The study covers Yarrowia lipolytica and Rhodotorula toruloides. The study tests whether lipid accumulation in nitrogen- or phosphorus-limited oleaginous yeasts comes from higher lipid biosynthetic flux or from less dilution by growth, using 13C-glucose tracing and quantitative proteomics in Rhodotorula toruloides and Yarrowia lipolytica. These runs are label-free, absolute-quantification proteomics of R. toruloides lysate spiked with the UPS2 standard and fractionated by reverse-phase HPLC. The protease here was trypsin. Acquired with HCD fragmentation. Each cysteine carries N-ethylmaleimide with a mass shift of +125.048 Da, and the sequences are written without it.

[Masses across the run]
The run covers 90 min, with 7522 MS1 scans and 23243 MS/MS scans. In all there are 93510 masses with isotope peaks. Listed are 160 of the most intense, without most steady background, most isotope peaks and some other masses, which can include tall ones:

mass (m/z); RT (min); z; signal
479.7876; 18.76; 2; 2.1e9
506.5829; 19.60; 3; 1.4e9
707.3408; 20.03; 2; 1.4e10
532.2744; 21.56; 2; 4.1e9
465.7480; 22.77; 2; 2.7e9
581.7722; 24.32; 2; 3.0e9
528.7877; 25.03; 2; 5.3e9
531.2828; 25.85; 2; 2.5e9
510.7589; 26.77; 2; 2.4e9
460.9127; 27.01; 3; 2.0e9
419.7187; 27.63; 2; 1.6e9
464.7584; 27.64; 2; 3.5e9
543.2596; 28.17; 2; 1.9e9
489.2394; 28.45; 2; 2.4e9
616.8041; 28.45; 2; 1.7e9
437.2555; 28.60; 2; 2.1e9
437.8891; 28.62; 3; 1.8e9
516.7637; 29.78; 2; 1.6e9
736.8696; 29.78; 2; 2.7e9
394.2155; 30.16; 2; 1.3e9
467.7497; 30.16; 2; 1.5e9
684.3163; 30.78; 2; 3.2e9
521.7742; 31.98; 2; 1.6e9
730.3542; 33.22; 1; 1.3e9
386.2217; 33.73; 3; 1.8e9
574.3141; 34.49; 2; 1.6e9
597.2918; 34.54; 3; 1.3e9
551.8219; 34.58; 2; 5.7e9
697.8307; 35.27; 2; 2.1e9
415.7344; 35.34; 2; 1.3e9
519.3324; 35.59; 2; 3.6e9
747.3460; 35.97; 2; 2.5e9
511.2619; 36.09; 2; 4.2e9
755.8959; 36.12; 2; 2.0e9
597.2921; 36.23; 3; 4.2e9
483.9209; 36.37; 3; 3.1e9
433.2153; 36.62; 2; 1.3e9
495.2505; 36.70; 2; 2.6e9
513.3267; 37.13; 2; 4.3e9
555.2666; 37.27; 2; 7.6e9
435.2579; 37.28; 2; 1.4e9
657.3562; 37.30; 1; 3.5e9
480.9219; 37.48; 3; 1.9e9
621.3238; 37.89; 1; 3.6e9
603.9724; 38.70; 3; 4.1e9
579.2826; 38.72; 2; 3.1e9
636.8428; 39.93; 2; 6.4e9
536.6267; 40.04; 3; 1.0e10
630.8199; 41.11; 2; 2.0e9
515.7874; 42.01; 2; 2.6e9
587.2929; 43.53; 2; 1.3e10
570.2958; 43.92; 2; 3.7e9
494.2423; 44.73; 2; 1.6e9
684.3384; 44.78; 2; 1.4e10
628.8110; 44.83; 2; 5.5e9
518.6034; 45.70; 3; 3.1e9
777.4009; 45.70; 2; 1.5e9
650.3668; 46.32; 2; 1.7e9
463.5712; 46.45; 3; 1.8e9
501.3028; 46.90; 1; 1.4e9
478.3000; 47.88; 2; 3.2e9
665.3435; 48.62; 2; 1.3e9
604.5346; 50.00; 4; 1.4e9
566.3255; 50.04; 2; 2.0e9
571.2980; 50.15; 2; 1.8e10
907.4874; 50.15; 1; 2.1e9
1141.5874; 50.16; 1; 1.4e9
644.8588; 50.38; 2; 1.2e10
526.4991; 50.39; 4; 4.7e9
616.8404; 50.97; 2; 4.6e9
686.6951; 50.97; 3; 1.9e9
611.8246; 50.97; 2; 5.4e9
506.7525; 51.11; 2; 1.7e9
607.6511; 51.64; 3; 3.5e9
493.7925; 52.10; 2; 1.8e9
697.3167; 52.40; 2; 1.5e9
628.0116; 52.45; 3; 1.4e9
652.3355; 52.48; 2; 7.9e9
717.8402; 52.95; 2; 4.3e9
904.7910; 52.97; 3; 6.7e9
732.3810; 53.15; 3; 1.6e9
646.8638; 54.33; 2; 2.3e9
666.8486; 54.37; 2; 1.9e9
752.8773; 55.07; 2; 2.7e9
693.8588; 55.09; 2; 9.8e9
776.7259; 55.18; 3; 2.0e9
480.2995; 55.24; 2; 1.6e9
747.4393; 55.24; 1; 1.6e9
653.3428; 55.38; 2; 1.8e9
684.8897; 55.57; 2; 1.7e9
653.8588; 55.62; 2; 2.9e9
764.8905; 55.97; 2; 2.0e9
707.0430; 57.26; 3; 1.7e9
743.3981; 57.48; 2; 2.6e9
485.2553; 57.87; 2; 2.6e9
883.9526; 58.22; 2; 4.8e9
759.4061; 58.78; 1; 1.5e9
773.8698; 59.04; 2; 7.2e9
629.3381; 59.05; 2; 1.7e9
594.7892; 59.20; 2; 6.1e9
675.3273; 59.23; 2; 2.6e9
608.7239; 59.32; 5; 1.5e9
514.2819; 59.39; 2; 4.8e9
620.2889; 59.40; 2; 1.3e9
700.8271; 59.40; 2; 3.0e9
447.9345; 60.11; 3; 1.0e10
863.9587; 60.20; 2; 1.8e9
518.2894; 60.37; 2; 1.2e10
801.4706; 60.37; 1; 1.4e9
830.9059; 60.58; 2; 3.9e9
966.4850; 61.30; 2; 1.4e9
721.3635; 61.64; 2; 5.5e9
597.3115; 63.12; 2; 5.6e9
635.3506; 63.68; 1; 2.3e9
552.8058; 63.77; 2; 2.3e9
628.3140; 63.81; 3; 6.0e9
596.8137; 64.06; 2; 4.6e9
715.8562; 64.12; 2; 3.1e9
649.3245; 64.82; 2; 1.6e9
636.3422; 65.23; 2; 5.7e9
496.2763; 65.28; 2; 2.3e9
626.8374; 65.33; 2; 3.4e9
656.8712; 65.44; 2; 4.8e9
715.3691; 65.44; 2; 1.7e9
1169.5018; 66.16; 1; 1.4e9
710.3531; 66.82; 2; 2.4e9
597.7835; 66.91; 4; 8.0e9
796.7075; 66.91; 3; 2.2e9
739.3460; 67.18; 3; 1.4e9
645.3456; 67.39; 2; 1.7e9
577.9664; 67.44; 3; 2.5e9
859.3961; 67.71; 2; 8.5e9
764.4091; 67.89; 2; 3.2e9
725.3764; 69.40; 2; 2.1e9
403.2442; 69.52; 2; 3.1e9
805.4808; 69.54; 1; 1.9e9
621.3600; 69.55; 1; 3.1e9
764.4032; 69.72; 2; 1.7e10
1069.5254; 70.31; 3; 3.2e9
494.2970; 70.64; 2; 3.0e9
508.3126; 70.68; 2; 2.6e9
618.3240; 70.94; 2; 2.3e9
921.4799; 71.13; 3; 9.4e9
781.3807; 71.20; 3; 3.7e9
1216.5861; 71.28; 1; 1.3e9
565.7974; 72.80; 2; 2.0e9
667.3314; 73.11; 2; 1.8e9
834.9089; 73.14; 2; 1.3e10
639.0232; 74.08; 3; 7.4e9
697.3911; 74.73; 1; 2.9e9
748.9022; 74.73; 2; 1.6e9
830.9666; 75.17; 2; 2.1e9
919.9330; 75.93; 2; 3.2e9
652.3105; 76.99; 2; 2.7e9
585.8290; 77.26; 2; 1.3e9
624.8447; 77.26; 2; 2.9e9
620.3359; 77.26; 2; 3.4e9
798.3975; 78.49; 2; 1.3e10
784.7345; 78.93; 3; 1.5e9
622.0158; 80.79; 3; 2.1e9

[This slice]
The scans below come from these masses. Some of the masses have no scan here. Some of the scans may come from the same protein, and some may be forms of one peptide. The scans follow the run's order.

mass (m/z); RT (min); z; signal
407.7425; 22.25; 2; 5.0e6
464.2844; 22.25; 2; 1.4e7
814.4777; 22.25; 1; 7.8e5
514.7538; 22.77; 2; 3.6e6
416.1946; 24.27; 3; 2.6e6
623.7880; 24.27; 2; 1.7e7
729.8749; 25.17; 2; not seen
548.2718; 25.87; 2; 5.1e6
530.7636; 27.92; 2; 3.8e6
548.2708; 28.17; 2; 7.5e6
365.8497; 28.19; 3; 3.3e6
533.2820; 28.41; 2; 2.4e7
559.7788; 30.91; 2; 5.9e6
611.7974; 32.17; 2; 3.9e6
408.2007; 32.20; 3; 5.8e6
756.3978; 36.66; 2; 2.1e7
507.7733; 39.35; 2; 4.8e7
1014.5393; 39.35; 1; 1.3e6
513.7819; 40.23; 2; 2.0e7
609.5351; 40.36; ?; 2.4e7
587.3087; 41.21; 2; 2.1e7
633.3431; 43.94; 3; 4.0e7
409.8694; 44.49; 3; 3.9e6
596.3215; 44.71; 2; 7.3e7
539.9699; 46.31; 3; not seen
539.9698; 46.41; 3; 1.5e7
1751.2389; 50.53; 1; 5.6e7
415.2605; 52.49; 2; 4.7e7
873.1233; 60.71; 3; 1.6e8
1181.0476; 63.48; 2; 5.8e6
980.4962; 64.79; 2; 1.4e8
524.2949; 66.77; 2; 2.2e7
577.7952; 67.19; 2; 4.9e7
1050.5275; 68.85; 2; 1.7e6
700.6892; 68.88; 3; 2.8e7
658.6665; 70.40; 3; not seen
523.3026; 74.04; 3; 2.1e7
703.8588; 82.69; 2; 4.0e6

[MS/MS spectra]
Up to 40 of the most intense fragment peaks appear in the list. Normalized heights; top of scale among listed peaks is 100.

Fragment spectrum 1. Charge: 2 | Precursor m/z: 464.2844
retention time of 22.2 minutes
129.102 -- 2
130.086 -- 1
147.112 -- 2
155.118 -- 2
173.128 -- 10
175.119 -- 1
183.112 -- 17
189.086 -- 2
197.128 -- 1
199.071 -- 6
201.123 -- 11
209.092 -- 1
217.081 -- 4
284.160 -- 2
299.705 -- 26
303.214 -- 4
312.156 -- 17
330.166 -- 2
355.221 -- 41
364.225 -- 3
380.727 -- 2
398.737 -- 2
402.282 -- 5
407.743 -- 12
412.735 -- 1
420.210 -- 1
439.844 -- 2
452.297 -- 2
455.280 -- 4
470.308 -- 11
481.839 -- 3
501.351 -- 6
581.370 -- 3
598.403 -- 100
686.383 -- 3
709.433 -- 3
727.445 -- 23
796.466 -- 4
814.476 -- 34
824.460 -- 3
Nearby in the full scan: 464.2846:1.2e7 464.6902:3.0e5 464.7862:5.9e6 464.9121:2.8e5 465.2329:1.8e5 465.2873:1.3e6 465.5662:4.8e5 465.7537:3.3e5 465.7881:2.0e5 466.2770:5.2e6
Best candidate: LSEPVVRK
Confidence: 99%
Lower-ranked matches: none close
Peak identities:
y1-H2O: 129.102
y1-NH3: 130.086
y1: 147.112
a2: 173.128
b2-H2O: 183.112
int. SE-CO: 189.086
int. PV: 197.128
int. SE-H2O: 199.071
b2: 201.123
int. SE: 217.081
y5++: 299.705
y2: 303.214
b3-H2O: 312.156
b3: 330.166
y6-H2O++: 355.221
y6++: 364.225
y7-H2O++: 398.737
y3: 402.282
y7++: 407.743
int. PVVR: 452.297
precursor-H2O++: 455.280
y4: 501.351
y5: 598.403
y6-H2O: 709.433
y6: 727.445
y7-H2O: 796.466
y7: 814.476

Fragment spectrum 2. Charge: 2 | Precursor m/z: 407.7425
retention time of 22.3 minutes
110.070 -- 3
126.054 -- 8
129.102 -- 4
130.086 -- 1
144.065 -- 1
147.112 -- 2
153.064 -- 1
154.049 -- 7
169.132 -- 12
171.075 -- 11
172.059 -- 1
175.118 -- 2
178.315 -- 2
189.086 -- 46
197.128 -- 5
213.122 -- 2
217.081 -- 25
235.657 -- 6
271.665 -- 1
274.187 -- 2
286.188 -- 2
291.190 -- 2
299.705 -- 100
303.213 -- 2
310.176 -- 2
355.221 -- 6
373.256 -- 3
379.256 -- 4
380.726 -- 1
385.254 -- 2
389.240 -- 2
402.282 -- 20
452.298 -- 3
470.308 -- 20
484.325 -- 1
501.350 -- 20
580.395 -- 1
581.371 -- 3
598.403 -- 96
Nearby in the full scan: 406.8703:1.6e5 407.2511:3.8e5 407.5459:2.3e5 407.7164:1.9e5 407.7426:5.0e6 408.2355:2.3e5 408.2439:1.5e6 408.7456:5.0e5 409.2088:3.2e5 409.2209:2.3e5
Against scan 1, the neutral mass is about 113.08 Da lighter. The two peak together, so the shorter may have broken off the longer in the ion source. The peaks in common include that scan's y1, y2, y3, y4, y5 and y5++. Moved by the same mass: scan 1's b3 to 217.081 (b2 here).
Best candidate: SEPVVRK
Confidence: 99%
Lower-ranked matches: none close
Peak identities:
y1-H2O: 129.102
y1-NH3: 130.086
y1: 147.112
int. PV-CO: 169.132
a2: 189.086
int. PV: 197.128
b2: 217.081
y2-NH3: 286.188
y5-NH3++: 291.190
y5++: 299.705
y2: 303.213
y6-H2O++: 355.221
y3-NH3: 385.254
y3: 402.282
int. PVVR: 452.298
y4-NH3: 484.325
y4: 501.350
y5-NH3: 581.371
y5: 598.403

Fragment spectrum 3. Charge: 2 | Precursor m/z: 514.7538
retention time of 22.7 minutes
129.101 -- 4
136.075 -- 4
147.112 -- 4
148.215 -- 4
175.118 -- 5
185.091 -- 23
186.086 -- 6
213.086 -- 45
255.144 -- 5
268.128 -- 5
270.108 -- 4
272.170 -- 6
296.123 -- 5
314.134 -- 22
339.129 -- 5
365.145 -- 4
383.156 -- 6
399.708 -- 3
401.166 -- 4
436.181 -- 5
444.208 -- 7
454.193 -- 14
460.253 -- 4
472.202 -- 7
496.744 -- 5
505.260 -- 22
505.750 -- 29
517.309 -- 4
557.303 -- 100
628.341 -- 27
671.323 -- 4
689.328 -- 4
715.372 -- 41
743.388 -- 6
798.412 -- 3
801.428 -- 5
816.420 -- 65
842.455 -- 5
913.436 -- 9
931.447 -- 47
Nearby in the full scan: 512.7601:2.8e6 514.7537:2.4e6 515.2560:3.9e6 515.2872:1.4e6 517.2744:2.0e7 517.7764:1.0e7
Best candidate: unknown

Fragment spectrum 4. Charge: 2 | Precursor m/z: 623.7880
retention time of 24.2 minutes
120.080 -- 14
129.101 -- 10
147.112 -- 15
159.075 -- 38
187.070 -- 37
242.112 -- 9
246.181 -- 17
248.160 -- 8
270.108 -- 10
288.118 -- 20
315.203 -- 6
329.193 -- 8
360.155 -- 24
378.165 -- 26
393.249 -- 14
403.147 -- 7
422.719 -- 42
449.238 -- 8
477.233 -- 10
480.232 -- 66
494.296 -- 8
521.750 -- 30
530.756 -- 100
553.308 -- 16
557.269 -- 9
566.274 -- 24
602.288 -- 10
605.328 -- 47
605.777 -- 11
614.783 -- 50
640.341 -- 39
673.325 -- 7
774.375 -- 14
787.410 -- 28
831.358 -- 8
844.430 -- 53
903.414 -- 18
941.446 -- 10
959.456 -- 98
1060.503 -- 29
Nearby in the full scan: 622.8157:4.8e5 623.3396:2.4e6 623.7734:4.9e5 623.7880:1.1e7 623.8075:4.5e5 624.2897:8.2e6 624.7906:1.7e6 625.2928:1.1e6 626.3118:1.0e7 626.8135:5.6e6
Best candidate: DATN(+0.98)GFSSYRK
Confidence: 99%
Lower-ranked matches: none close
Peak identities:
Imm-F: 120.080
y1-H2O: 129.101
y1: 147.112
a2: 159.075
b2: 187.070
b3-H2O: 270.108
b3: 288.118
b4: 403.147
y7++: 422.719
y8++: 480.232
y9-H2O++: 521.750
y9++: 530.756
y4: 553.308
y10-H2O++: 557.269
y10++: 566.274
precursor-H2O++: 614.783
y5: 640.341
y6: 787.410
y7: 844.430
y8-H2O: 941.446
y8: 959.456
y9: 1060.503

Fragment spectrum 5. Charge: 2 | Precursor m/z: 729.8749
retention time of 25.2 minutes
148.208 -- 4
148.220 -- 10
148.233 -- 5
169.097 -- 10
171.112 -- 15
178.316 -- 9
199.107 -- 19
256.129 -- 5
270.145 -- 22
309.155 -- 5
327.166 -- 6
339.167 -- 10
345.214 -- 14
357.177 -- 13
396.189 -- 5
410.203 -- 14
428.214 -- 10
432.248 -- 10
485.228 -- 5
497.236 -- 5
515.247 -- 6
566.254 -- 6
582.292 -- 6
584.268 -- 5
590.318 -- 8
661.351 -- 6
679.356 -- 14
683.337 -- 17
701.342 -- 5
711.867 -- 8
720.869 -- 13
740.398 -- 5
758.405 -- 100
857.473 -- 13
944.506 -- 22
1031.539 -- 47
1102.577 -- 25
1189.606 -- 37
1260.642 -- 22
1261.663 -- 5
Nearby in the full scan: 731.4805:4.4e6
Best candidate: TPASASSVPAGTSPTK
Confidence: 99%
Lower-ranked matches: none close
Peak identities:
int. PA: 169.097
a2: 171.112
b2: 199.107
int. PAS: 256.129
b3: 270.145
int. PASA: 327.166
b4-H2O: 339.167
y3: 345.214
b4: 357.177
b5-H2O: 410.203
b5: 428.214
y4: 432.248
b6-H2O: 497.236
b6: 515.247
b7-H2O: 584.268
y6: 590.318
y7: 661.351
y15++: 679.356
b8-H2O: 683.337
b8: 701.342
precursor-H2O++: 720.869
y8-H2O: 740.398
y8: 758.405
y9: 857.473
y10: 944.506
y11: 1031.539
y12: 1102.577
y13: 1189.606
y14: 1260.642

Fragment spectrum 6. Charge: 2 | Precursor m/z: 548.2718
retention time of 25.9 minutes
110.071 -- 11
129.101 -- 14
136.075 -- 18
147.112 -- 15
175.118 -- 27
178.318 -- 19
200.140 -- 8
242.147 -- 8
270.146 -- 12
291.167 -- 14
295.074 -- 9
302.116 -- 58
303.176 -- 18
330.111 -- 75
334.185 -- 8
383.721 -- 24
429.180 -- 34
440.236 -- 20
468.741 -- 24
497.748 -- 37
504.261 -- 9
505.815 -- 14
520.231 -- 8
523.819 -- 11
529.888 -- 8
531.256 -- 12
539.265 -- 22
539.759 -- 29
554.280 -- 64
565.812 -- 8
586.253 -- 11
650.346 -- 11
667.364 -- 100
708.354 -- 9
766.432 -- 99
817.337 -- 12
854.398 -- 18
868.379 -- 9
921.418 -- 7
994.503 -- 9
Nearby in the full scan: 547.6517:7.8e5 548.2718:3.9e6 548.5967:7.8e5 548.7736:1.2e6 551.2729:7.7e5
Best candidate: TCVLNHQR
Confidence: 99%
Lower-ranked matches: none close
Peak identities:
Imm-H: 110.071
y1: 175.118
a2: 302.116
y2: 303.176
b2: 330.111
y5++: 334.185
y6++: 383.721
b3: 429.180
y3: 440.236
y7++: 497.748
precursor-H2O++: 539.265
precursor-NH3++: 539.759
y4: 554.280
y5: 667.364
y6: 766.432
b7: 921.418

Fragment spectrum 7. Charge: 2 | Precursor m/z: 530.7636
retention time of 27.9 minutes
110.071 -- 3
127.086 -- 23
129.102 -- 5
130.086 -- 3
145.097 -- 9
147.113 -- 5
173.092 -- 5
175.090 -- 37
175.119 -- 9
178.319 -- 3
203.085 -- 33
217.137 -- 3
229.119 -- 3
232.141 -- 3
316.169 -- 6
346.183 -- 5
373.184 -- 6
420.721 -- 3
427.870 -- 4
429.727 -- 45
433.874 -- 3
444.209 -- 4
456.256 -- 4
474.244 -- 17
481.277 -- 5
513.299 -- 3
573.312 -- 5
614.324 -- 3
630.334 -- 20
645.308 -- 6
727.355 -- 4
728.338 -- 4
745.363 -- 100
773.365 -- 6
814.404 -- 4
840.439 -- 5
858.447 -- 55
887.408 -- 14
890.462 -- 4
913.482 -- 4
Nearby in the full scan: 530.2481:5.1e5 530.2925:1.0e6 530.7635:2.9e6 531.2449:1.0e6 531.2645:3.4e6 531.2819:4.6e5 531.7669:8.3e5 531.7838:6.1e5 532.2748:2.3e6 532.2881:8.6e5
Best candidate: AMLN(+0.98)GVQNGR
Confidence: 99%
Lower-ranked matches: none close
Peak identities:
a2: 175.090
y1: 175.119
b2: 203.085
int. LN(+0.98): 229.119
y2: 232.141
b3: 316.169
y3: 346.183
y7++: 373.184
y8++: 429.727
y4: 474.244
y5: 573.312
y6: 630.334
y7-NH3: 728.338
y7: 745.363
y8: 858.447

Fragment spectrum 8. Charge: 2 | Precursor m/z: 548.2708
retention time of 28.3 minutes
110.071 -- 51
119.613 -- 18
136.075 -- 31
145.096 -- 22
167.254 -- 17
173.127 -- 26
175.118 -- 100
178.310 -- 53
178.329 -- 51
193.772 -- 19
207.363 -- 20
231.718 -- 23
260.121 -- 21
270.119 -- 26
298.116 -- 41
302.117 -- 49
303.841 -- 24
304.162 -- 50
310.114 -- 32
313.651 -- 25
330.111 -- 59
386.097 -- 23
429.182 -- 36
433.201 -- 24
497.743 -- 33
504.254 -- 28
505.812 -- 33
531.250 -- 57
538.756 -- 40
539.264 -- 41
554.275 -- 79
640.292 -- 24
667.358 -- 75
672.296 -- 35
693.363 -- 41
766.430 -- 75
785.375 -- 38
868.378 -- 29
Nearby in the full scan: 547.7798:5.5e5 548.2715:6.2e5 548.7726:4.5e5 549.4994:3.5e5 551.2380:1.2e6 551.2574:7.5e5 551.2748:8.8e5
The same precursor as scan 6, but 2 min later. Recurring here: that scan's b2, b3, y1, y4, y5, y6 and y7++.
Best candidate: TCVLNHQR
Confidence: 98%
Lower-ranked matches: none close
Peak identities:
Imm-H: 110.071
y1: 175.118
a2: 302.117
b2: 330.111
b3: 429.182
y7++: 497.743
precursor-H2O++: 539.264
y4: 554.275
y5: 667.358
y6: 766.430

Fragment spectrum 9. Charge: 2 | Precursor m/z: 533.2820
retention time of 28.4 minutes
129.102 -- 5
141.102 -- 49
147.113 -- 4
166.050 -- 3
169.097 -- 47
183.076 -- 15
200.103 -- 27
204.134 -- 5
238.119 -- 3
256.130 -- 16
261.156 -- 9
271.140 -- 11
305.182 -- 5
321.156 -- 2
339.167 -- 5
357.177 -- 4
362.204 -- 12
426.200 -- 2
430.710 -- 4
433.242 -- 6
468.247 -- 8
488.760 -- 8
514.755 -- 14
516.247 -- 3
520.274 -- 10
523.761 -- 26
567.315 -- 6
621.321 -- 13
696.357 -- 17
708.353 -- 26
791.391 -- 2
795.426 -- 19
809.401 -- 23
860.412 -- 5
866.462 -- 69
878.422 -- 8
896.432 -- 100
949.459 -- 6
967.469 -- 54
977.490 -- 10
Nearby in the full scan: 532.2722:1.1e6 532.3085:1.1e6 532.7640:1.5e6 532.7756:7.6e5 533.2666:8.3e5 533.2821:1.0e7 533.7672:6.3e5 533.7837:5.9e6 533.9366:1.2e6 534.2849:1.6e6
Best candidate: AQAVEVYGTK
Confidence: 98%
Lower-ranked matches: none close
Peak identities:
y1-H2O: 129.102
y1: 147.113
b2-NH3: 183.076
b2: 200.103
b3: 271.140
y3: 305.182
y4: 468.247
y9-H2O++: 488.760
y5: 567.315
y6: 696.357
y7: 795.426
y8: 866.462
y9-NH3: 977.490

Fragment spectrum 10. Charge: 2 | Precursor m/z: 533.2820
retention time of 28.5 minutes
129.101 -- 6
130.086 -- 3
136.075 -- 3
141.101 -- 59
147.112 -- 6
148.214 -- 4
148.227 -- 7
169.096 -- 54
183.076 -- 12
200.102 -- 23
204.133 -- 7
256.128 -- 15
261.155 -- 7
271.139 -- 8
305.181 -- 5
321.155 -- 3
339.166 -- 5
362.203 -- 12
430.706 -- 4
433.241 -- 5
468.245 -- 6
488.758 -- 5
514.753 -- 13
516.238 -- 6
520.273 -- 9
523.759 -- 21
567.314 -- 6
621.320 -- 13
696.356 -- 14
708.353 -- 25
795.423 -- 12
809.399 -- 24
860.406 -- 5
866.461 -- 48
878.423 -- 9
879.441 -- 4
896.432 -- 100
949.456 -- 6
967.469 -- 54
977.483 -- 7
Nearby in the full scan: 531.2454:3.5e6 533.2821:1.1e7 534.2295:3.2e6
The same precursor as scan 9 and at about the same time. Recurring here: scan 9's b3, y1, y3, y4, y5, y6, y7 and y8.
Best candidate: AQAVEVYGTK
Confidence: 99%
Lower-ranked matches: none close
Peak identities:
y1-H2O: 129.101
y1-NH3: 130.086
Imm-Y: 136.075
y1: 147.112
b2-NH3: 183.076
b2: 200.102
b3: 271.139
y3: 305.181
y4: 468.245
y9-H2O++: 488.758
y5: 567.314
y6: 696.356
y7: 795.423
y8: 866.461
y9-NH3: 977.483

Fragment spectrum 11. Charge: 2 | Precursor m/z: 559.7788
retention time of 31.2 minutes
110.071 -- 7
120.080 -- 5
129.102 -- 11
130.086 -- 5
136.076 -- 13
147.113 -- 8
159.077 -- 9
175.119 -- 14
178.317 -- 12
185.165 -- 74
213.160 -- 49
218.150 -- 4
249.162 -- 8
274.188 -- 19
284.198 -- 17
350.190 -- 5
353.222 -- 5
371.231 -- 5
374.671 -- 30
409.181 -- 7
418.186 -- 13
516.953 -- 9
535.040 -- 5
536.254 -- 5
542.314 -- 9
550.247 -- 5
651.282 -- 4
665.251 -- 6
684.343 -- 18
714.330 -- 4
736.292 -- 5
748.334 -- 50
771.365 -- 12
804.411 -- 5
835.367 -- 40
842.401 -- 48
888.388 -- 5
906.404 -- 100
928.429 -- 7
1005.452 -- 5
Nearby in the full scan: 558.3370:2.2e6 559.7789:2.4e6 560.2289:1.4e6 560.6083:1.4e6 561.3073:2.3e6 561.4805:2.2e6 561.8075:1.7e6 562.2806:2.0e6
Best candidate: VLASPDM(+15.99)DVR
Confidence: 99%
Lower-ranked matches: none close
Peak identities:
int. AS: 159.077
y1: 175.119
a2: 185.165
b2: 213.160
y2: 274.188
b3: 284.198
b4-H2O: 353.222
b4: 371.231
y6++: 374.671
y7-H2O++: 409.181
y7++: 418.186
y4: 536.254
y5: 651.282
y6: 748.334
y7-CH4SO: 771.365
y7: 835.367
y8-CH4SO: 842.401
y8-H2O: 888.388
y8: 906.404

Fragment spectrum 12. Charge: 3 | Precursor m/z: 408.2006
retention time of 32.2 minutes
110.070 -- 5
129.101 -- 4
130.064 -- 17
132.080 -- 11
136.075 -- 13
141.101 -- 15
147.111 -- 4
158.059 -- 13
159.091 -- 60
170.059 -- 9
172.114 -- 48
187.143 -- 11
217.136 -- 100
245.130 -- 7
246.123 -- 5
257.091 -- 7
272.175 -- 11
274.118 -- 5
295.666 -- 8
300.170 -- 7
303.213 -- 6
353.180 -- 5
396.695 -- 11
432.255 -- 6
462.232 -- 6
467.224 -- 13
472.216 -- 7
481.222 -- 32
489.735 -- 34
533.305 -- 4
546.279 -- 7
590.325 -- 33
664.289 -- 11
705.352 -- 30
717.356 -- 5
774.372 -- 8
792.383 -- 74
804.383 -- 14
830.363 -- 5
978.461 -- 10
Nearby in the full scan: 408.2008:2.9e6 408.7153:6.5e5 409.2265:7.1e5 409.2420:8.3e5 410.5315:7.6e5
Best candidate: MIWSDGTERK
Confidence: 99%
Lower-ranked matches: none close
Peak identities:
y1-H2O: 129.101
y1: 147.111
Imm-W: 159.091
a2: 217.136
b2: 245.130
int. WS-CO: 246.123
int. IW-CO: 272.175
int. WS: 274.118
y5++: 295.666
int. IW: 300.170
y2: 303.213
y6++: 353.180
y7++: 396.695
y3: 432.255
y8-NH3++: 481.222
y8++: 489.735
y4: 533.305
y9++: 546.279
y5: 590.325
y6: 705.352
y7-H2O: 774.372
y7: 792.383
y8: 978.461

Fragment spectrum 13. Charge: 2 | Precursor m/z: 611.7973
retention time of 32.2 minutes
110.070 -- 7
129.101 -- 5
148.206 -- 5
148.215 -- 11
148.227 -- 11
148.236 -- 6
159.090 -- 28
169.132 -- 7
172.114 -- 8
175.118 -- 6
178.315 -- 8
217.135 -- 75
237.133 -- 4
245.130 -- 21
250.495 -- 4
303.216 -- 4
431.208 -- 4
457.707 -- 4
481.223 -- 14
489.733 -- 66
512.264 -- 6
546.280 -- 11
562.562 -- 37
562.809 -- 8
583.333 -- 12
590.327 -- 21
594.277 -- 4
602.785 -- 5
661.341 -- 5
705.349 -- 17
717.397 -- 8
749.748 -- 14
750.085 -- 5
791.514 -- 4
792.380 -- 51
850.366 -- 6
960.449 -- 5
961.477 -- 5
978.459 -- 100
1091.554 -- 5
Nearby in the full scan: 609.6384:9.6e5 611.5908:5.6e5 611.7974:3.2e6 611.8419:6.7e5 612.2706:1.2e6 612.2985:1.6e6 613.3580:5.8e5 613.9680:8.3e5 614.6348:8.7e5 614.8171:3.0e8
Same neutral mass as scan 12, at another charge and at about the same time. Recurring here: that scan's b2, y2, y5, y6, y7, y8, y8++ and y9++.
Best candidate: MIWSDGTERK
Confidence: 99%
Lower-ranked matches: none close
Peak identities:
y1-H2O: 129.101
Imm-W: 159.090
a2: 217.135
b2: 245.130
y2: 303.216
b3: 431.208
y8-NH3++: 481.223
y8++: 489.733
y9++: 546.280
y5: 590.327
precursor-H2O++: 602.785
y6: 705.349
y7: 792.380
y8-H2O: 960.449
y8: 978.459
y9: 1091.554

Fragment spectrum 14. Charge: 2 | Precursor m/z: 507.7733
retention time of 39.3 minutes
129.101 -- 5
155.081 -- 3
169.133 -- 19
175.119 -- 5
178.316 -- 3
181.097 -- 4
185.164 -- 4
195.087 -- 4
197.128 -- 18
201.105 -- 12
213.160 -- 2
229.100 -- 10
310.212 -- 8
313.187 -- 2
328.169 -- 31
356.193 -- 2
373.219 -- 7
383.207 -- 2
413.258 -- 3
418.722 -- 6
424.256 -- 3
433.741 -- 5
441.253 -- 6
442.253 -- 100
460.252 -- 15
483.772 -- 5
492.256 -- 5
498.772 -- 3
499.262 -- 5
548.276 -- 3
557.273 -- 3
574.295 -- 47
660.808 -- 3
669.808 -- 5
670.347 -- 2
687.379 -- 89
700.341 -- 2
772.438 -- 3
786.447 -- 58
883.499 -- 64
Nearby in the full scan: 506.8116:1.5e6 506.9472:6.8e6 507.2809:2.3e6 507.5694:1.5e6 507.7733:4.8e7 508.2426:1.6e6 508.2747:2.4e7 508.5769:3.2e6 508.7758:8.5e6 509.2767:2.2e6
Best candidate: MPVLNSPTR
Confidence: 99%
Lower-ranked matches: none close
Peak identities:
int. PV-CO: 169.133
y1: 175.119
int. VL-CO: 185.164
int. PV: 197.128
a2: 201.105
int. VL: 213.160
b2: 229.100
int. PVL: 310.212
b3: 328.169
y3-NH3: 356.193
y3: 373.219
a4: 413.258
int. PVLN: 424.256
y8-NH3++: 433.741
b4: 441.253
y8++: 442.253
y4: 460.252
precursor-H2O++: 498.772
precursor-NH3++: 499.262
y5-NH3: 557.273
y5: 574.295
y6-NH3: 670.347
y6: 687.379
y7: 786.447
y8: 883.499

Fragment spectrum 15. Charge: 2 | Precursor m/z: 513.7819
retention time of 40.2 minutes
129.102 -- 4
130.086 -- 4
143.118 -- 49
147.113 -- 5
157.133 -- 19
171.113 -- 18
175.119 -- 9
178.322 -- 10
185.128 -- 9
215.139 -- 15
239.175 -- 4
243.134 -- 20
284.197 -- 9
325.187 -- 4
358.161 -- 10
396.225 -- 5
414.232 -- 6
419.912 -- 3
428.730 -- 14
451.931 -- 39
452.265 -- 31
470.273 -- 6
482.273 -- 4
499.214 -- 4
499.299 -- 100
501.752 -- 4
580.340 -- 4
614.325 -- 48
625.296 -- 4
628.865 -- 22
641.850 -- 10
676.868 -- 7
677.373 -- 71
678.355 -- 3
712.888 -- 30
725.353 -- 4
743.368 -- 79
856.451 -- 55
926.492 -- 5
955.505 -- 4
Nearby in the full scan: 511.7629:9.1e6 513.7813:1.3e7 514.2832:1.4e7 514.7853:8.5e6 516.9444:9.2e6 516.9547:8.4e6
Best candidate: GIIEDPQVR
Confidence: 95%
Lower-ranked matches: none close
Peak identities:
a2: 143.118
b2: 171.113
y1: 175.119
int. IE-CO: 215.139
int. IE: 243.134
b3: 284.197
int. PQV: 325.187
int. IED: 358.161
y7++: 428.730
y4-NH3: 482.273
y4: 499.299
y5: 614.325
y6-H2O: 725.353
y6: 743.368
y7: 856.451

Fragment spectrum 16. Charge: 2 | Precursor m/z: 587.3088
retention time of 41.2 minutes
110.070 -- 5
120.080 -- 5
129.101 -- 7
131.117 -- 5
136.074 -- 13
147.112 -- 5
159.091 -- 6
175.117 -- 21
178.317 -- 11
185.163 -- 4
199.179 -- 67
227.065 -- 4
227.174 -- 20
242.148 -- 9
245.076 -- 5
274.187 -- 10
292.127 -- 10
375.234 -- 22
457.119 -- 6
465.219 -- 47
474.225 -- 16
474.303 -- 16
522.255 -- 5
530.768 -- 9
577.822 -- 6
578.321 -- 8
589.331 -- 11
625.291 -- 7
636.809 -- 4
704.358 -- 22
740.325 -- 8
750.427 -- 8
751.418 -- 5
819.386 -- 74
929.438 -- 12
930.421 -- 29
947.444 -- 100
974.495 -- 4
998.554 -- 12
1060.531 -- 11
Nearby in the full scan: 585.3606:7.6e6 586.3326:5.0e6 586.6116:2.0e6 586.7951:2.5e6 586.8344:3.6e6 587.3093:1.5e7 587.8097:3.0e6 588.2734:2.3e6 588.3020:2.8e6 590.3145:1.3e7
Best candidate: LLQDDDVTVR
Confidence: 99%
Lower-ranked matches: none close
Peak identities:
y1: 175.117
a2: 199.179
b2: 227.174
int. LQ: 242.148
y2: 274.187
y3: 375.234
y8-H2O++: 465.219
y8++: 474.225
y4: 474.303
y9-NH3++: 522.255
y9++: 530.768
y5: 589.331
y6: 704.358
y7: 819.386
y8-H2O: 929.438
y8-NH3: 930.421
y8: 947.444
y9: 1060.531

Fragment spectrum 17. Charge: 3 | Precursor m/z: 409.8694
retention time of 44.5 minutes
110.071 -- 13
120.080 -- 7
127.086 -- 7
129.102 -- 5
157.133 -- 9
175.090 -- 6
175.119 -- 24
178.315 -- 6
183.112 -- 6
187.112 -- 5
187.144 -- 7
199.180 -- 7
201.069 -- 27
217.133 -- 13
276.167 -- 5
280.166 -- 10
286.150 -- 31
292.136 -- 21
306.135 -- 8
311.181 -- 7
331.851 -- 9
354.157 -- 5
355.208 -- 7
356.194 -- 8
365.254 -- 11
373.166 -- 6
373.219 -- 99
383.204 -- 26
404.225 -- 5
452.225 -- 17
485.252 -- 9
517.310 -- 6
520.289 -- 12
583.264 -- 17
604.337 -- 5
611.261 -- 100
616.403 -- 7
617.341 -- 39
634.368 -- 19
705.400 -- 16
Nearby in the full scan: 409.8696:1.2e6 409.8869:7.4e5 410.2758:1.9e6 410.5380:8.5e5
Best candidate: REPCPFPTR
Confidence: 99%
Lower-ranked matches: none close
Peak identities:
Imm-F: 120.080
y1: 175.119
y3++: 187.112
y2: 276.167
b2: 286.150
b4++: 306.135
a3: 355.208
y3-NH3: 356.194
y3: 373.219
b3: 383.204
y4: 520.289
a4: 583.264
b4: 611.261
y5: 617.341

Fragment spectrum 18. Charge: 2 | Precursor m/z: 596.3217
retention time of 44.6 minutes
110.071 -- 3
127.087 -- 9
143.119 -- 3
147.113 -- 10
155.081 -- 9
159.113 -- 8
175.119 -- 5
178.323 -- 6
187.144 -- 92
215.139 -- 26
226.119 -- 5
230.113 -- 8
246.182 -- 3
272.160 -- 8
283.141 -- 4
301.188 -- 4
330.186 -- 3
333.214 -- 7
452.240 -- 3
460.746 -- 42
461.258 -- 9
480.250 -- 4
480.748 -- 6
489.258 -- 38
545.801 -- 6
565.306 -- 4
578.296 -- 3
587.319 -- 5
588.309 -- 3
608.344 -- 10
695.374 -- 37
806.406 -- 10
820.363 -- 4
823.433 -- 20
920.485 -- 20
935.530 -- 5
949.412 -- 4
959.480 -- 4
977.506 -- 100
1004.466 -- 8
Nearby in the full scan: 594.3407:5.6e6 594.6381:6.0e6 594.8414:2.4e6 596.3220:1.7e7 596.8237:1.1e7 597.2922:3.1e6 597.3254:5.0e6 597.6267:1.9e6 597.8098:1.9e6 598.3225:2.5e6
Best candidate: TLGPQSFQSVK
Confidence: 99%
Lower-ranked matches: none close
Peak identities:
int. GP-CO: 127.087
y1: 147.113
int. GP: 155.081
a2: 187.144
b2: 215.139
int. PQ: 226.119
y2: 246.182
b3: 272.160
int. GPQ: 283.141
y3: 333.214
y8++: 460.746
b5-NH3: 480.250
y9-NH3++: 480.748
y9++: 489.258
y10++: 545.801
precursor-H2O++: 587.319
y5: 608.344
y6: 695.374
y7-NH3: 806.406
y7: 823.433
y8: 920.485
y9: 977.506

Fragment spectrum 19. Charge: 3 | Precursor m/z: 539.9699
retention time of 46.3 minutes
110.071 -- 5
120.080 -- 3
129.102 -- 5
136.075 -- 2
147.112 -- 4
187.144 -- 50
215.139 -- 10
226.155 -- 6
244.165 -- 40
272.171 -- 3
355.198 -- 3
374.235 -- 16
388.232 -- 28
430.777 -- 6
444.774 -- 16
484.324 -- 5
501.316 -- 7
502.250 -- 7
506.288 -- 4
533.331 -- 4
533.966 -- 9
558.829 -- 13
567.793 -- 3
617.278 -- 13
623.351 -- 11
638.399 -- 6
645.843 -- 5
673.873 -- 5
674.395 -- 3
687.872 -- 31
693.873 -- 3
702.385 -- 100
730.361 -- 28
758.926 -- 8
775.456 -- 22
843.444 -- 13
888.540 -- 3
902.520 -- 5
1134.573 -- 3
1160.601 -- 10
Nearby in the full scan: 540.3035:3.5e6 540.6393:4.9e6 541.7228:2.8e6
Best candidate: TILRPGHLLDEEPK
Confidence: 99%
Lower-ranked matches: none close
Peak identities:
Imm-H: 110.071
y1-H2O: 129.102
y1: 147.112
a2: 187.144
b2: 215.139
y2-H2O: 226.155
y2: 244.165
y3-H2O: 355.198
b7++: 388.232
b8++: 444.774
b4: 484.324
b9++: 501.316
y4: 502.250
y13+++: 506.288
precursor-H2O+++: 533.966
b10++: 558.829
y10++: 567.793
y5: 617.278
b11++: 623.351
b6: 638.399
y11++: 645.843
b12++: 687.872
y12-NH3++: 693.873
y12++: 702.385
y6: 730.361
y13++: 758.926
b7: 775.456
y7: 843.444
b8: 888.540
y10: 1134.573

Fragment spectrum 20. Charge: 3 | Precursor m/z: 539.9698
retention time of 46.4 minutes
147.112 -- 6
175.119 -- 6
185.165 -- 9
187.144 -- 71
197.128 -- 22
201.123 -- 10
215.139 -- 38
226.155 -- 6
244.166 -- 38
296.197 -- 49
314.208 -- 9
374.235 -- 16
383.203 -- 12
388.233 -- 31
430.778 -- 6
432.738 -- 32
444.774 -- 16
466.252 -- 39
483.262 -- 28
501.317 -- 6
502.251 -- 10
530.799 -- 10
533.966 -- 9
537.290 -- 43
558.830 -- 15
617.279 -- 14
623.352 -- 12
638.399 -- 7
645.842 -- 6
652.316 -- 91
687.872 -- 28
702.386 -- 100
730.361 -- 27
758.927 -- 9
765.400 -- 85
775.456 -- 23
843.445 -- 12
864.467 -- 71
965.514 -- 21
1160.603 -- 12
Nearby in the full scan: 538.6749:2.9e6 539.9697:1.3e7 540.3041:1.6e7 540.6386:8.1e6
The same precursor as scan 19 and at about the same time. The peaks in common include scan 19's y2, y4, y5, y6, y7, y11++, y12++ and y13++.
Best candidate: TILRPGHLLDEEPK
Confidence: 98%
Lower-ranked matches: none close
Peak identities:
y1: 147.112
a2: 187.144
b2-H2O: 197.128
b2: 215.139
y2-H2O: 226.155
y2: 244.166
b7++: 388.233
b8++: 444.774
b9++: 501.317
y4: 502.251
precursor-H2O+++: 533.966
b10++: 558.830
y5: 617.279
b11++: 623.352
b6: 638.399
y11++: 645.842
b12++: 687.872
y12++: 702.386
y6: 730.361
y13++: 758.927
b7: 775.456
y7: 843.445

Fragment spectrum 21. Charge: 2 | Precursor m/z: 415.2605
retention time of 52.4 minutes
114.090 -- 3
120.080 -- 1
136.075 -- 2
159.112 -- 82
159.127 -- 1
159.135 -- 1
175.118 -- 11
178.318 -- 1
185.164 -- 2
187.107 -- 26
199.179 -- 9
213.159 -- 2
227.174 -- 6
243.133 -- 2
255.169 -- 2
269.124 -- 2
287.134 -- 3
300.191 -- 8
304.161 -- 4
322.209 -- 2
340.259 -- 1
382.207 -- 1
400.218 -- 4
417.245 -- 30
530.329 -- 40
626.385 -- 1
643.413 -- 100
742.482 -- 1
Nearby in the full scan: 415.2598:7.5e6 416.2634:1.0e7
Best candidate: SVLLLER
Confidence: 99%
Lower-ranked matches: none close
Peak identities:
a2: 159.112
y1: 175.118
int. VL-CO: 185.164
b2: 187.107
int. LL-CO: 199.179
int. VL: 213.159
int. LL: 227.174
int. LE: 243.133
y2-NH3: 287.134
b3: 300.191
y2: 304.161
y5++: 322.209
int. LLL: 340.259
y3-NH3: 400.218
y3: 417.245
y4: 530.329
y5-NH3: 626.385
y5: 643.413
y6: 742.482

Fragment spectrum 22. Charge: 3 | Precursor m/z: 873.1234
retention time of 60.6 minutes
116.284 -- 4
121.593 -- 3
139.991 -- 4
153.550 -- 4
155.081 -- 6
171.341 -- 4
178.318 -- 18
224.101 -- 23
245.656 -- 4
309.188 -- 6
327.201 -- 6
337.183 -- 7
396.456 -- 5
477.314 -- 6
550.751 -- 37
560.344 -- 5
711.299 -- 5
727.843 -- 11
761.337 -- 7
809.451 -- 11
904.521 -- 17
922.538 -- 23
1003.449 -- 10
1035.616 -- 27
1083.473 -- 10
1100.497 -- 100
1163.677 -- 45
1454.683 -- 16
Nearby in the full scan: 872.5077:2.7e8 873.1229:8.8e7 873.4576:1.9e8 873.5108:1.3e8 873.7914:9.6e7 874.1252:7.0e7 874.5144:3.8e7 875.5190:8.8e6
Best candidate: LLLHGTSSLIQPGSIPGGQGQGENEK
Confidence: 90%
Lower-ranked matches: none close
Peak identities:
int. PG: 155.081
b6-H2O++: 309.188
b4: 477.314
y11++: 550.751
y15++: 727.843
y7: 761.337
b8: 809.451
b9-H2O: 904.521
b9: 922.538
y10: 1003.449
b10: 1035.616
y11-NH3: 1083.473
y11: 1100.497
b11: 1163.677
y15: 1454.683

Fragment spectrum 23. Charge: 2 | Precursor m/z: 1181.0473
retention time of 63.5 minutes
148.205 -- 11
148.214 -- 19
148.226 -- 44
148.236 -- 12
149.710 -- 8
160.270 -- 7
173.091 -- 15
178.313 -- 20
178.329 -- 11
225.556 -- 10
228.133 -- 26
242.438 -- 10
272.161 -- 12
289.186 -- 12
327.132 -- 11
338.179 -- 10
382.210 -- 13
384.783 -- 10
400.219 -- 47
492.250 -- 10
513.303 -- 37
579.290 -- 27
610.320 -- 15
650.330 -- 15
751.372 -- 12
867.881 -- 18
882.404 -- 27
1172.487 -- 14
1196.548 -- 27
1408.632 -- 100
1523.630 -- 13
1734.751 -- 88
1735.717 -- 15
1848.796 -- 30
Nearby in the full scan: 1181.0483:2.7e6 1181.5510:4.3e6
Best candidate: TAVQINPNDPDWQMTASGRPY
Confidence: 99%
Lower-ranked matches: none close
Peak identities:
b2: 173.091
int. VQ: 228.133
b3: 272.161
int. PND: 327.132
b4-H2O: 382.210
b4: 400.219
y4: 492.250
b5: 513.303
y5: 579.290
b6-NH3: 610.320
y6: 650.330
y7: 751.372
y15++: 867.881
y8: 882.404
y10: 1196.548
y12: 1408.632
y15: 1734.751
y16: 1848.796

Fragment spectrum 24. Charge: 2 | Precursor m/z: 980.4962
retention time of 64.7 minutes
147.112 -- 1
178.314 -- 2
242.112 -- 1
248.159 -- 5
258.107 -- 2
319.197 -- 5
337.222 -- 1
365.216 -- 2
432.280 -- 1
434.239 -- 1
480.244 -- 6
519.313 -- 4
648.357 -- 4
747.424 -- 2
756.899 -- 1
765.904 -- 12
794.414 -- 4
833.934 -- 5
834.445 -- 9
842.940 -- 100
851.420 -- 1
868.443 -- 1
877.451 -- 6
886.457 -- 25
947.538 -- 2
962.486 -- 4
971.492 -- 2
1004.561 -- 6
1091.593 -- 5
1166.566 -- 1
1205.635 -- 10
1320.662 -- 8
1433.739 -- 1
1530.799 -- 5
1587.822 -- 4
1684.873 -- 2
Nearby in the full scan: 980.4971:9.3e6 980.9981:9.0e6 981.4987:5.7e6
Best candidate: TSSPGPLDNSGLSVESLATK
Confidence: 99%
Lower-ranked matches: none close
Peak identities:
y1: 147.112
int. SPG: 242.112
y2: 248.159
b3-H2O: 258.107
y3: 319.197
int. PGPL: 365.216
y4: 432.280
int. PGPLD: 480.244
y5: 519.313
y6: 648.357
y7: 747.424
y15-H2O++: 756.899
y15++: 765.904
y16++: 794.414
y17-H2O++: 833.934
y17++: 842.940
y18-H2O++: 877.451
y18++: 886.457
y9: 947.538
precursor-H2O++: 971.492
y10: 1004.561
y11: 1091.593
y12: 1205.635
y13: 1320.662
y14: 1433.739
y15: 1530.799
y16: 1587.822
y17: 1684.873

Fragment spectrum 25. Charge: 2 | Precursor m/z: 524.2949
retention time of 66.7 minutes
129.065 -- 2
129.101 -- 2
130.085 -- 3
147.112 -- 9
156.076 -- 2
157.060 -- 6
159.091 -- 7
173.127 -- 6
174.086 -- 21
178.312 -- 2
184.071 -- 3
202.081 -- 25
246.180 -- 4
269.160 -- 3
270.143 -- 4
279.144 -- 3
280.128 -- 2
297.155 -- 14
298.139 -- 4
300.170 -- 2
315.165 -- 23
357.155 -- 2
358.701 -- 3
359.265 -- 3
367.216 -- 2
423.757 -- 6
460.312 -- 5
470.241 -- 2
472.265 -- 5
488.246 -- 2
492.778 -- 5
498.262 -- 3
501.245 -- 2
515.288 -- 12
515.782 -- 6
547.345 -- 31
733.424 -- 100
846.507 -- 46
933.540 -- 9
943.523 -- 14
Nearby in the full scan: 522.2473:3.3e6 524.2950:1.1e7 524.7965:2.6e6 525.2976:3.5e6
Best candidate: NSLWSTLVK
Confidence: 99%
Lower-ranked matches: none close
Peak identities:
y1-H2O: 129.101
y1-NH3: 130.085
y1: 147.112
Imm-W: 159.091
a2: 174.086
b2-H2O: 184.071
b2: 202.081
y2: 246.180
b3-H2O: 297.155
b3-NH3: 298.139
int. LW: 300.170
b3: 315.165
y6-NH3++: 358.701
y3: 359.265
y6++: 367.216
y7++: 423.757
y4: 460.312
int. LWST: 488.246
b4: 501.245
precursor-H2O++: 515.288
precursor-NH3++: 515.782
y5: 547.345
y6: 733.424
y7: 846.507
y8: 933.540

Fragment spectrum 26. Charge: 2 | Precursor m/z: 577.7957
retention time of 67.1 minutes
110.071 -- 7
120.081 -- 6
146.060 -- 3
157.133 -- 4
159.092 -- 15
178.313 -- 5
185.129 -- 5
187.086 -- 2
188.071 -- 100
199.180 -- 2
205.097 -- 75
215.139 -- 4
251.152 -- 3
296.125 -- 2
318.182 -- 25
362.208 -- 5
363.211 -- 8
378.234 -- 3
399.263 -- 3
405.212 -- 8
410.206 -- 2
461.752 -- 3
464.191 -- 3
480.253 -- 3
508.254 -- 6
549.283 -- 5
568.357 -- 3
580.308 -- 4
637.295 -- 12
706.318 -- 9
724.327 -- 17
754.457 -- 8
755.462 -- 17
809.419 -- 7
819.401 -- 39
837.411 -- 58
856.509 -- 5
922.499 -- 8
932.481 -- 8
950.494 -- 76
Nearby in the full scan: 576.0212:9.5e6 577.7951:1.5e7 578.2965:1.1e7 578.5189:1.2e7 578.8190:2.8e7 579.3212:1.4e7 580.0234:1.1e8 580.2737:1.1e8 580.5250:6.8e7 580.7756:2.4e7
Best candidate: AGELHESILW
Confidence: 99%
Lower-ranked matches: none close
Peak identities:
Imm-H: 110.071
Imm-W: 159.092
y1-H2O: 187.086
y1: 205.097
int. LH: 251.152
y2: 318.182
b8-H2O++: 410.206
b5: 508.254
b6: 637.295
b7-H2O: 706.318
b7: 724.327
a8: 809.419
b8-H2O: 819.401
b8: 837.411
a9: 922.499
b9-H2O: 932.481
b9: 950.494

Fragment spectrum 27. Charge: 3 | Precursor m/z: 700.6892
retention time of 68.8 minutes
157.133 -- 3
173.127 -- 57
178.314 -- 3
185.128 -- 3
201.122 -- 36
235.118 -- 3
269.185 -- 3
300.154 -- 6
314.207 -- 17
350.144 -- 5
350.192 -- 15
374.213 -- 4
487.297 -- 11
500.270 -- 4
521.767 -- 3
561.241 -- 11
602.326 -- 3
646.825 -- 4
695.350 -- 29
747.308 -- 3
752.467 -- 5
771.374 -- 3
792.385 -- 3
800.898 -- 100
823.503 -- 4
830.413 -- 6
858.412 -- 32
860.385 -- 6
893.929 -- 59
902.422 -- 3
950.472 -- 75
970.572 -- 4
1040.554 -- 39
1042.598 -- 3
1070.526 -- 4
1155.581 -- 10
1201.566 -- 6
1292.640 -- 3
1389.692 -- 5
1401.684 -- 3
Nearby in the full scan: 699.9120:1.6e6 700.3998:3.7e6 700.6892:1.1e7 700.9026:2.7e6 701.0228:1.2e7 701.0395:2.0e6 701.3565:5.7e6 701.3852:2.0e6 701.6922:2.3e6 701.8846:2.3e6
Best candidate: SLLADPNPHDPLMPDIAQR
Confidence: 99%
Lower-ranked matches: none close
Peak identities:
int. LA-CO: 157.133
a2: 173.127
int. LA: 185.128
b2: 201.122
int. PH: 235.118
int. LAD: 300.154
b3: 314.207
int. PHD: 350.144
y6++: 350.192
y3: 374.213
y4: 487.297
b5: 500.270
int. PNPHD: 561.241
y5: 602.326
y11++: 646.825
y12++: 695.350
y14-NH3++: 792.385
y14++: 800.898
y7: 830.413
y15++: 858.412
y16++: 893.929
y17++: 950.472
y9: 1040.554
y10: 1155.581
y11: 1292.640
y12: 1389.692
b13: 1401.684

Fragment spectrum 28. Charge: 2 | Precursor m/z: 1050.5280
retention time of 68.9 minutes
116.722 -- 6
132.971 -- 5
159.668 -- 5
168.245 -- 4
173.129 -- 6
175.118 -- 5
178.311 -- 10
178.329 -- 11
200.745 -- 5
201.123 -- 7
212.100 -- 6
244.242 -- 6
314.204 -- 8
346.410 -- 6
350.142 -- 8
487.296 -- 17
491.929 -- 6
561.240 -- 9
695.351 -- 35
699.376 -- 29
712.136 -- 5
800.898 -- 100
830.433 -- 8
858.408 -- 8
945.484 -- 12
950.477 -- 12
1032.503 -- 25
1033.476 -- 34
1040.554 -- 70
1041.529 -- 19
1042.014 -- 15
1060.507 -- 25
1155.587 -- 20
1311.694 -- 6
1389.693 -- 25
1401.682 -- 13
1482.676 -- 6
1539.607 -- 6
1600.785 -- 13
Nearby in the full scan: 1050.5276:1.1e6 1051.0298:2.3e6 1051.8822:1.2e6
Same neutral mass as scan 27, in a different charge state and at about the same time. The peaks in common include scan 27's y4, y9, y10, y12, y12++, y14++, y15++ and y17++.
Best candidate: SLLADPNPHDPLMPDIAQR
Confidence: 99%
Lower-ranked matches: none close
Peak identities:
a2: 173.129
y1: 175.118
b2: 201.123
b3: 314.204
y4: 487.296
int. PNPHD: 561.240
y12++: 695.351
y6: 699.376
y14++: 800.898
y15++: 858.408
b9: 945.484
y17++: 950.477
a10: 1032.503
y9: 1040.554
precursor-H2O++: 1041.529
precursor-NH3++: 1042.014
b10: 1060.507
y10: 1155.587
y12: 1389.693
b13: 1401.682
y14: 1600.785

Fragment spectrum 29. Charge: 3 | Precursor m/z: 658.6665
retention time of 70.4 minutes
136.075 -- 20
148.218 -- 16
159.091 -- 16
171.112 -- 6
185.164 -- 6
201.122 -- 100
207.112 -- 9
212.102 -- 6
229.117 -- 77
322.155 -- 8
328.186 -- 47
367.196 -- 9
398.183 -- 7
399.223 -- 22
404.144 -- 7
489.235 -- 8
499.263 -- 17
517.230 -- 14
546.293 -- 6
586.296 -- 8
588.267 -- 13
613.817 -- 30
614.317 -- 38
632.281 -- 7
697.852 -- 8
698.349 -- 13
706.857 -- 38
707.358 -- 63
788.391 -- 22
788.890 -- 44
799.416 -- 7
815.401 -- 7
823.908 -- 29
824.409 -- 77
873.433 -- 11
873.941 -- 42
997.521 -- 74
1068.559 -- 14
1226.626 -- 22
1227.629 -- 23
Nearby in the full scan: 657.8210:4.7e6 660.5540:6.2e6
Best candidate: not identified

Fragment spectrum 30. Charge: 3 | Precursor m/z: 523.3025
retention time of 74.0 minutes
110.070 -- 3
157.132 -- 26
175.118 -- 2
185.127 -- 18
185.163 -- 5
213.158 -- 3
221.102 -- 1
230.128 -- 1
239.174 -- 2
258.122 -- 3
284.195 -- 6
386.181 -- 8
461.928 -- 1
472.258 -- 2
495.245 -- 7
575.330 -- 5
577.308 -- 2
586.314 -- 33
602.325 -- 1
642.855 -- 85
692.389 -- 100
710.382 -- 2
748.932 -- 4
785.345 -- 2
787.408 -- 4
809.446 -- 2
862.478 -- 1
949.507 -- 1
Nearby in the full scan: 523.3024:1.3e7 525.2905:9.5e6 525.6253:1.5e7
Best candidate: ALVLEVRPDLTWR
Confidence: 99%
Lower-ranked matches: none close
Peak identities:
a2: 157.132
y1: 175.118
b2: 185.127
int. LV-CO: 185.163
int. LV: 213.158
b3: 284.195
y11+++: 461.928
y7++: 472.258
y4: 575.330
y9-H2O++: 577.308
y9++: 586.314
y10++: 642.855
y11++: 692.389
y12++: 748.932
y6: 787.408

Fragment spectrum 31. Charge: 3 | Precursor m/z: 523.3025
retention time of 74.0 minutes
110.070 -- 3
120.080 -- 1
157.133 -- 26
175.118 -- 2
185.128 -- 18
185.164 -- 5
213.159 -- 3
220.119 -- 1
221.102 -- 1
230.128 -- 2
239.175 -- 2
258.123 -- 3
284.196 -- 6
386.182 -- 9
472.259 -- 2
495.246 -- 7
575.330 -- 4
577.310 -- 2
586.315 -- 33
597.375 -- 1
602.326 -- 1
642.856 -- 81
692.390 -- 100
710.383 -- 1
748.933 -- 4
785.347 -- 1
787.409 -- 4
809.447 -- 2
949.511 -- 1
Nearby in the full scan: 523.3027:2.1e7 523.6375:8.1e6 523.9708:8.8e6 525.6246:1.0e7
Same precursor as scan 30 and at about the same time. Recurring here: that scan's y1, y4, y6, y7++, y9++, y10++, y11++ and y12++.
Best candidate: ALVLEVRPDLTWR
Confidence: 99%
Lower-ranked matches: none close
Peak identities:
a2: 157.133
y1: 175.118
b2: 185.128
int. LV-CO: 185.164
int. LV: 213.159
b3: 284.196
y7++: 472.259
y4: 575.330
y9-H2O++: 577.310
y9++: 586.315
y10++: 642.856
y11++: 692.390
y12++: 748.933
y6: 787.409

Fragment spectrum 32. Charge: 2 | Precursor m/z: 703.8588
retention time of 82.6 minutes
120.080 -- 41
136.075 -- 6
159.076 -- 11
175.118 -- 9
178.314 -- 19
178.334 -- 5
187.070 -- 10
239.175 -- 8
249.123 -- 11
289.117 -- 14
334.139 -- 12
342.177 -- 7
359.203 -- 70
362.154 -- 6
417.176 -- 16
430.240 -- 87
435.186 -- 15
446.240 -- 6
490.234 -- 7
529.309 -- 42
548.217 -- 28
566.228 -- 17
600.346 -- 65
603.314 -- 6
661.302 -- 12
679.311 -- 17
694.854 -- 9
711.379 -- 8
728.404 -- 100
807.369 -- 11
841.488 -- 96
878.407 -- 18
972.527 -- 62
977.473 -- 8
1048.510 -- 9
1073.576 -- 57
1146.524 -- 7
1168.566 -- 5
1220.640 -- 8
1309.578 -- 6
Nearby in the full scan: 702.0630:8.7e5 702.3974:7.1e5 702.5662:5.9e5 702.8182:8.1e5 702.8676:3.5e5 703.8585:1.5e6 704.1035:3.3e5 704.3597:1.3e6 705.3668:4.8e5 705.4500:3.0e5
Best candidate: N(+0.98)AFTMLQAVAPSR
Confidence: 99%
Lower-ranked matches: none close
Peak identities:
Imm-F: 120.080
a2: 159.076
y1: 175.118
b2: 187.070
int. FT: 249.123
b3: 334.139
y3-NH3: 342.177
y3: 359.203
b4-H2O: 417.176
y4: 430.240
b4: 435.186
y5: 529.309
b5-H2O: 548.217
b5: 566.228
y6: 600.346
b6-H2O: 661.302
b6: 679.311
precursor-H2O++: 694.854
y7-NH3: 711.379
y7: 728.404
b7: 807.369
y8: 841.488
b8: 878.407
y9: 972.527
b9: 977.473
b10: 1048.510
y10: 1073.576
y11: 1220.640

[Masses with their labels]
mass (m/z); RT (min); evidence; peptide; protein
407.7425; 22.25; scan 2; SEPVVRK; BY PROTMAP: gi|472581809|gb|EMS19524.1| enoyl-CoA hydratase/isomerase family protein [Rhodosporidium toruloides NP11] gi|647402545|emb|CDR48778.1| RHTO0S20e01200g1_1 [Rhodosporidium toruloides] (A0A0K3CUH6)
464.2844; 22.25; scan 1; LSEPVVRK; BY PROTMAP: gi|472581809|gb|EMS19524.1| enoyl-CoA hydratase/isomerase family protein [Rhodosporidium toruloides NP11] gi|647402545|emb|CDR48778.1| RHTO0S20e01200g1_1 [Rhodosporidium toruloides] (A0A0K3CUH6)
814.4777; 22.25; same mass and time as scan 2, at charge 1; SEPVVRK; BY PROTMAP: gi|472581809|gb|EMS19524.1| enoyl-CoA hydratase/isomerase family protein [Rhodosporidium toruloides NP11] gi|647402545|emb|CDR48778.1| RHTO0S20e01200g1_1 [Rhodosporidium toruloides] (A0A0K3CUH6)
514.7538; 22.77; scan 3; unknown; -
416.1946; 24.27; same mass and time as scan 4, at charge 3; DATN(+0.98)GFSSYRK; Proteophosphoglycan ppg4 (A0A0K3CCI4)
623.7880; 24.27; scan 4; DATN(+0.98)GFSSYRK; Proteophosphoglycan ppg4 (A0A0K3CCI4)
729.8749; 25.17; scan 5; TPASASSVPAGTSPTK; FGENESH: predicted gene_8.110 protein (A0A0K3CFB2)
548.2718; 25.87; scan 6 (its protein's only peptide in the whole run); TCVLNHQR; BY PROTMAP: gi|647396754|emb|CDR39251.1| RHTO0S04e03246g1_1 [Rhodosporidium toruloides] (A0A0K3CK11) (rests on one peptide)
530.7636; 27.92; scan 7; AMLN(+0.98)GVQNGR; Putative Kex protein (A0A0K3CGF7)
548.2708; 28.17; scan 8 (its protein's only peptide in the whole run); TCVLNHQR; BY PROTMAP: gi|647396754|emb|CDR39251.1| RHTO0S04e03246g1_1 [Rhodosporidium toruloides] (A0A0K3CK11) (rests on one peptide)
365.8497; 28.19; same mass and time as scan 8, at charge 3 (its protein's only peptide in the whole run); TCVLNHQR; BY PROTMAP: gi|647396754|emb|CDR39251.1| RHTO0S04e03246g1_1 [Rhodosporidium toruloides] (A0A0K3CK11) (rests on one peptide)
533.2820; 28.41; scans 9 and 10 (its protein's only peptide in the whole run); AQAVEVYGTK; Uncharacterized protein (A0A2T0A9E6) (rests on one peptide)
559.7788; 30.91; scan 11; VLASPDM(+15.99)DVR; Coatomer subunit beta (A0A0K3CQN5)
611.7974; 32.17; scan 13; MIWSDGTERK; Squalene monooxygenase (A0A511KQP0)
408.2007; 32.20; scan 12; MIWSDGTERK; Squalene monooxygenase (A0A511KQP0)
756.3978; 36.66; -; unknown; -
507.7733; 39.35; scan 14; MPVLNSPTR; BY PROTMAP: gi|472580749|gb|EMS18527.1| AMP-activated protein kinase beta subunit [Rhodosporidium toruloides NP11] gi|647402975|emb|CDR49163.1| RHTO0S23e02014g1_1 [Rhodosporidium toruloides] (A0A0K3C5N9)
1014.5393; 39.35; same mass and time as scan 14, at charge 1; MPVLNSPTR; BY PROTMAP: gi|472580749|gb|EMS18527.1| AMP-activated protein kinase beta subunit [Rhodosporidium toruloides NP11] gi|647402975|emb|CDR49163.1| RHTO0S23e02014g1_1 [Rhodosporidium toruloides] (A0A0K3C5N9)
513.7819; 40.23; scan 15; GIIEDPQVR; FGENESH: predicted gene_8.110 protein (A0A0K3CFB2)
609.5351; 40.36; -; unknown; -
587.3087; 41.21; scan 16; LLQDDDVTVR; Proteophosphoglycan ppg4 (A0A0K3CCI4)
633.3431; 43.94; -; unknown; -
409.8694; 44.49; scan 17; REPCPFPTR; RNA ligase (A0A0K3CKH5)
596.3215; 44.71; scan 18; TLGPQSFQSVK; Coatomer subunit beta (A0A0K3CQN5)
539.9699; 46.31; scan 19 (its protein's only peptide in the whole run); TILRPGHLLDEEPK; BY PROTMAP: gi|472588149|gb|EMS25621.1| NAD dependent oxidoreductase [Rhodosporidium toruloides NP11] gi|647395935|emb|CDR37846.1| RHTO0S03e00276g1_1 [Rhodosporidium toruloides] (A0A0K3CI78) (rests on one peptide)
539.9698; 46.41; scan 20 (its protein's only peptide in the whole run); TILRPGHLLDEEPK; BY PROTMAP: gi|472588149|gb|EMS25621.1| NAD dependent oxidoreductase [Rhodosporidium toruloides NP11] gi|647395935|emb|CDR37846.1| RHTO0S03e00276g1_1 [Rhodosporidium toruloides] (A0A0K3CI78) (rests on one peptide)
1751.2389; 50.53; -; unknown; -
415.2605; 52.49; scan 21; SVLLLER; Squalene monooxygenase (A0A511KQP0)
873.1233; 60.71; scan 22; LLLHGTSSLIQPGSIPGGQGQGENEK; Putative regulation of transcription from Pol II promoter-related protein (A0A0K3C666)
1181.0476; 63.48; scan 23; TAVQINPNDPDWQMTASGRPY; Putative Kex protein (A0A0K3CGF7)
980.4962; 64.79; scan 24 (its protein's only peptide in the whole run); TSSPGPLDNSGLSVESLATK; RNA helicase (A0A0K3CK05) (rests on one peptide)
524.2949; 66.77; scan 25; NSLWSTLVK; RNA ligase (A0A0K3CKH5)
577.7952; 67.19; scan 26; AGELHESILW; RNA ligase (A0A0K3CKH5)
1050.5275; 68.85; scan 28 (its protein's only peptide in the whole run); SLLADPNPHDPLMPDIAQR; RHTO0S03e10088g1_1 (A0A061AT36) (rests on one peptide)
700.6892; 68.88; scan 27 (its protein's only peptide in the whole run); SLLADPNPHDPLMPDIAQR; RHTO0S03e10088g1_1 (A0A061AT36) (rests on one peptide)
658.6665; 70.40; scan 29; unknown; -
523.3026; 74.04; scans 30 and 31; ALVLEVRPDLTWR; Putative Kex protein (A0A0K3CGF7)
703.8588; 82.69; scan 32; N(+0.98)AFTMLQAVAPSR; Coatomer subunit beta (A0A0K3CQN5)

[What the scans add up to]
- Scans 1 and 2: 2 peptides of BY PROTMAP: gi|472581809|gb|EMS19524.1| enoyl-CoA hydratase/isomerase family protein [Rhodosporidium toruloides NP11] gi|647402545|emb|CDR48778.1| RHTO0S20e01200g1_1 [Rhodosporidium toruloides] (FGENESH: predicted gene_15.48, A0A0K3CUH6). These scans cover residues 174-181 of its 278 residues.
- Scans 4 and 16: 2 peptides of Proteophosphoglycan ppg4 (FGENESH: predicted gene_1.732, A0A0K3CCI4). These scans cover residues 512-522 and 1430-1439 of its 1587 residues.
- Scans 5 and 15: 2 peptides of FGENESH: predicted gene_8.110 protein (FGENESH: predicted gene_8.110, A0A0K3CFB2). These scans cover residues 640-655 and 1183-1191 of its 1235 residues.
- Scans 7, 23, 30 and 31: 3 peptides of Putative Kex protein (FGENESH: predicted gene_7.289, A0A0K3CGF7). These scans cover residues 399-408, 504-516 and 525-545 of its 986 residues.
- Scans 11, 18 and 32: 3 peptides of Coatomer subunit beta (FGENESH: predicted gene_17.7, A0A0K3CQN5). These scans cover residues 196-208, 332-341 and 806-816 of its 977 residues.
- Scans 12, 13 and 21: 2 peptides of Squalene monooxygenase (Rt10032_c24g6715, A0A511KQP0). These scans cover residues 48-54 and 115-124 of its 542 residues.
- Scans 17, 25 and 26: 3 peptides of RNA ligase (FGENESH: predicted gene_10.141, A0A0K3CKH5). These scans cover residues 132-140, 607-616 and 739-747 of its 900 residues.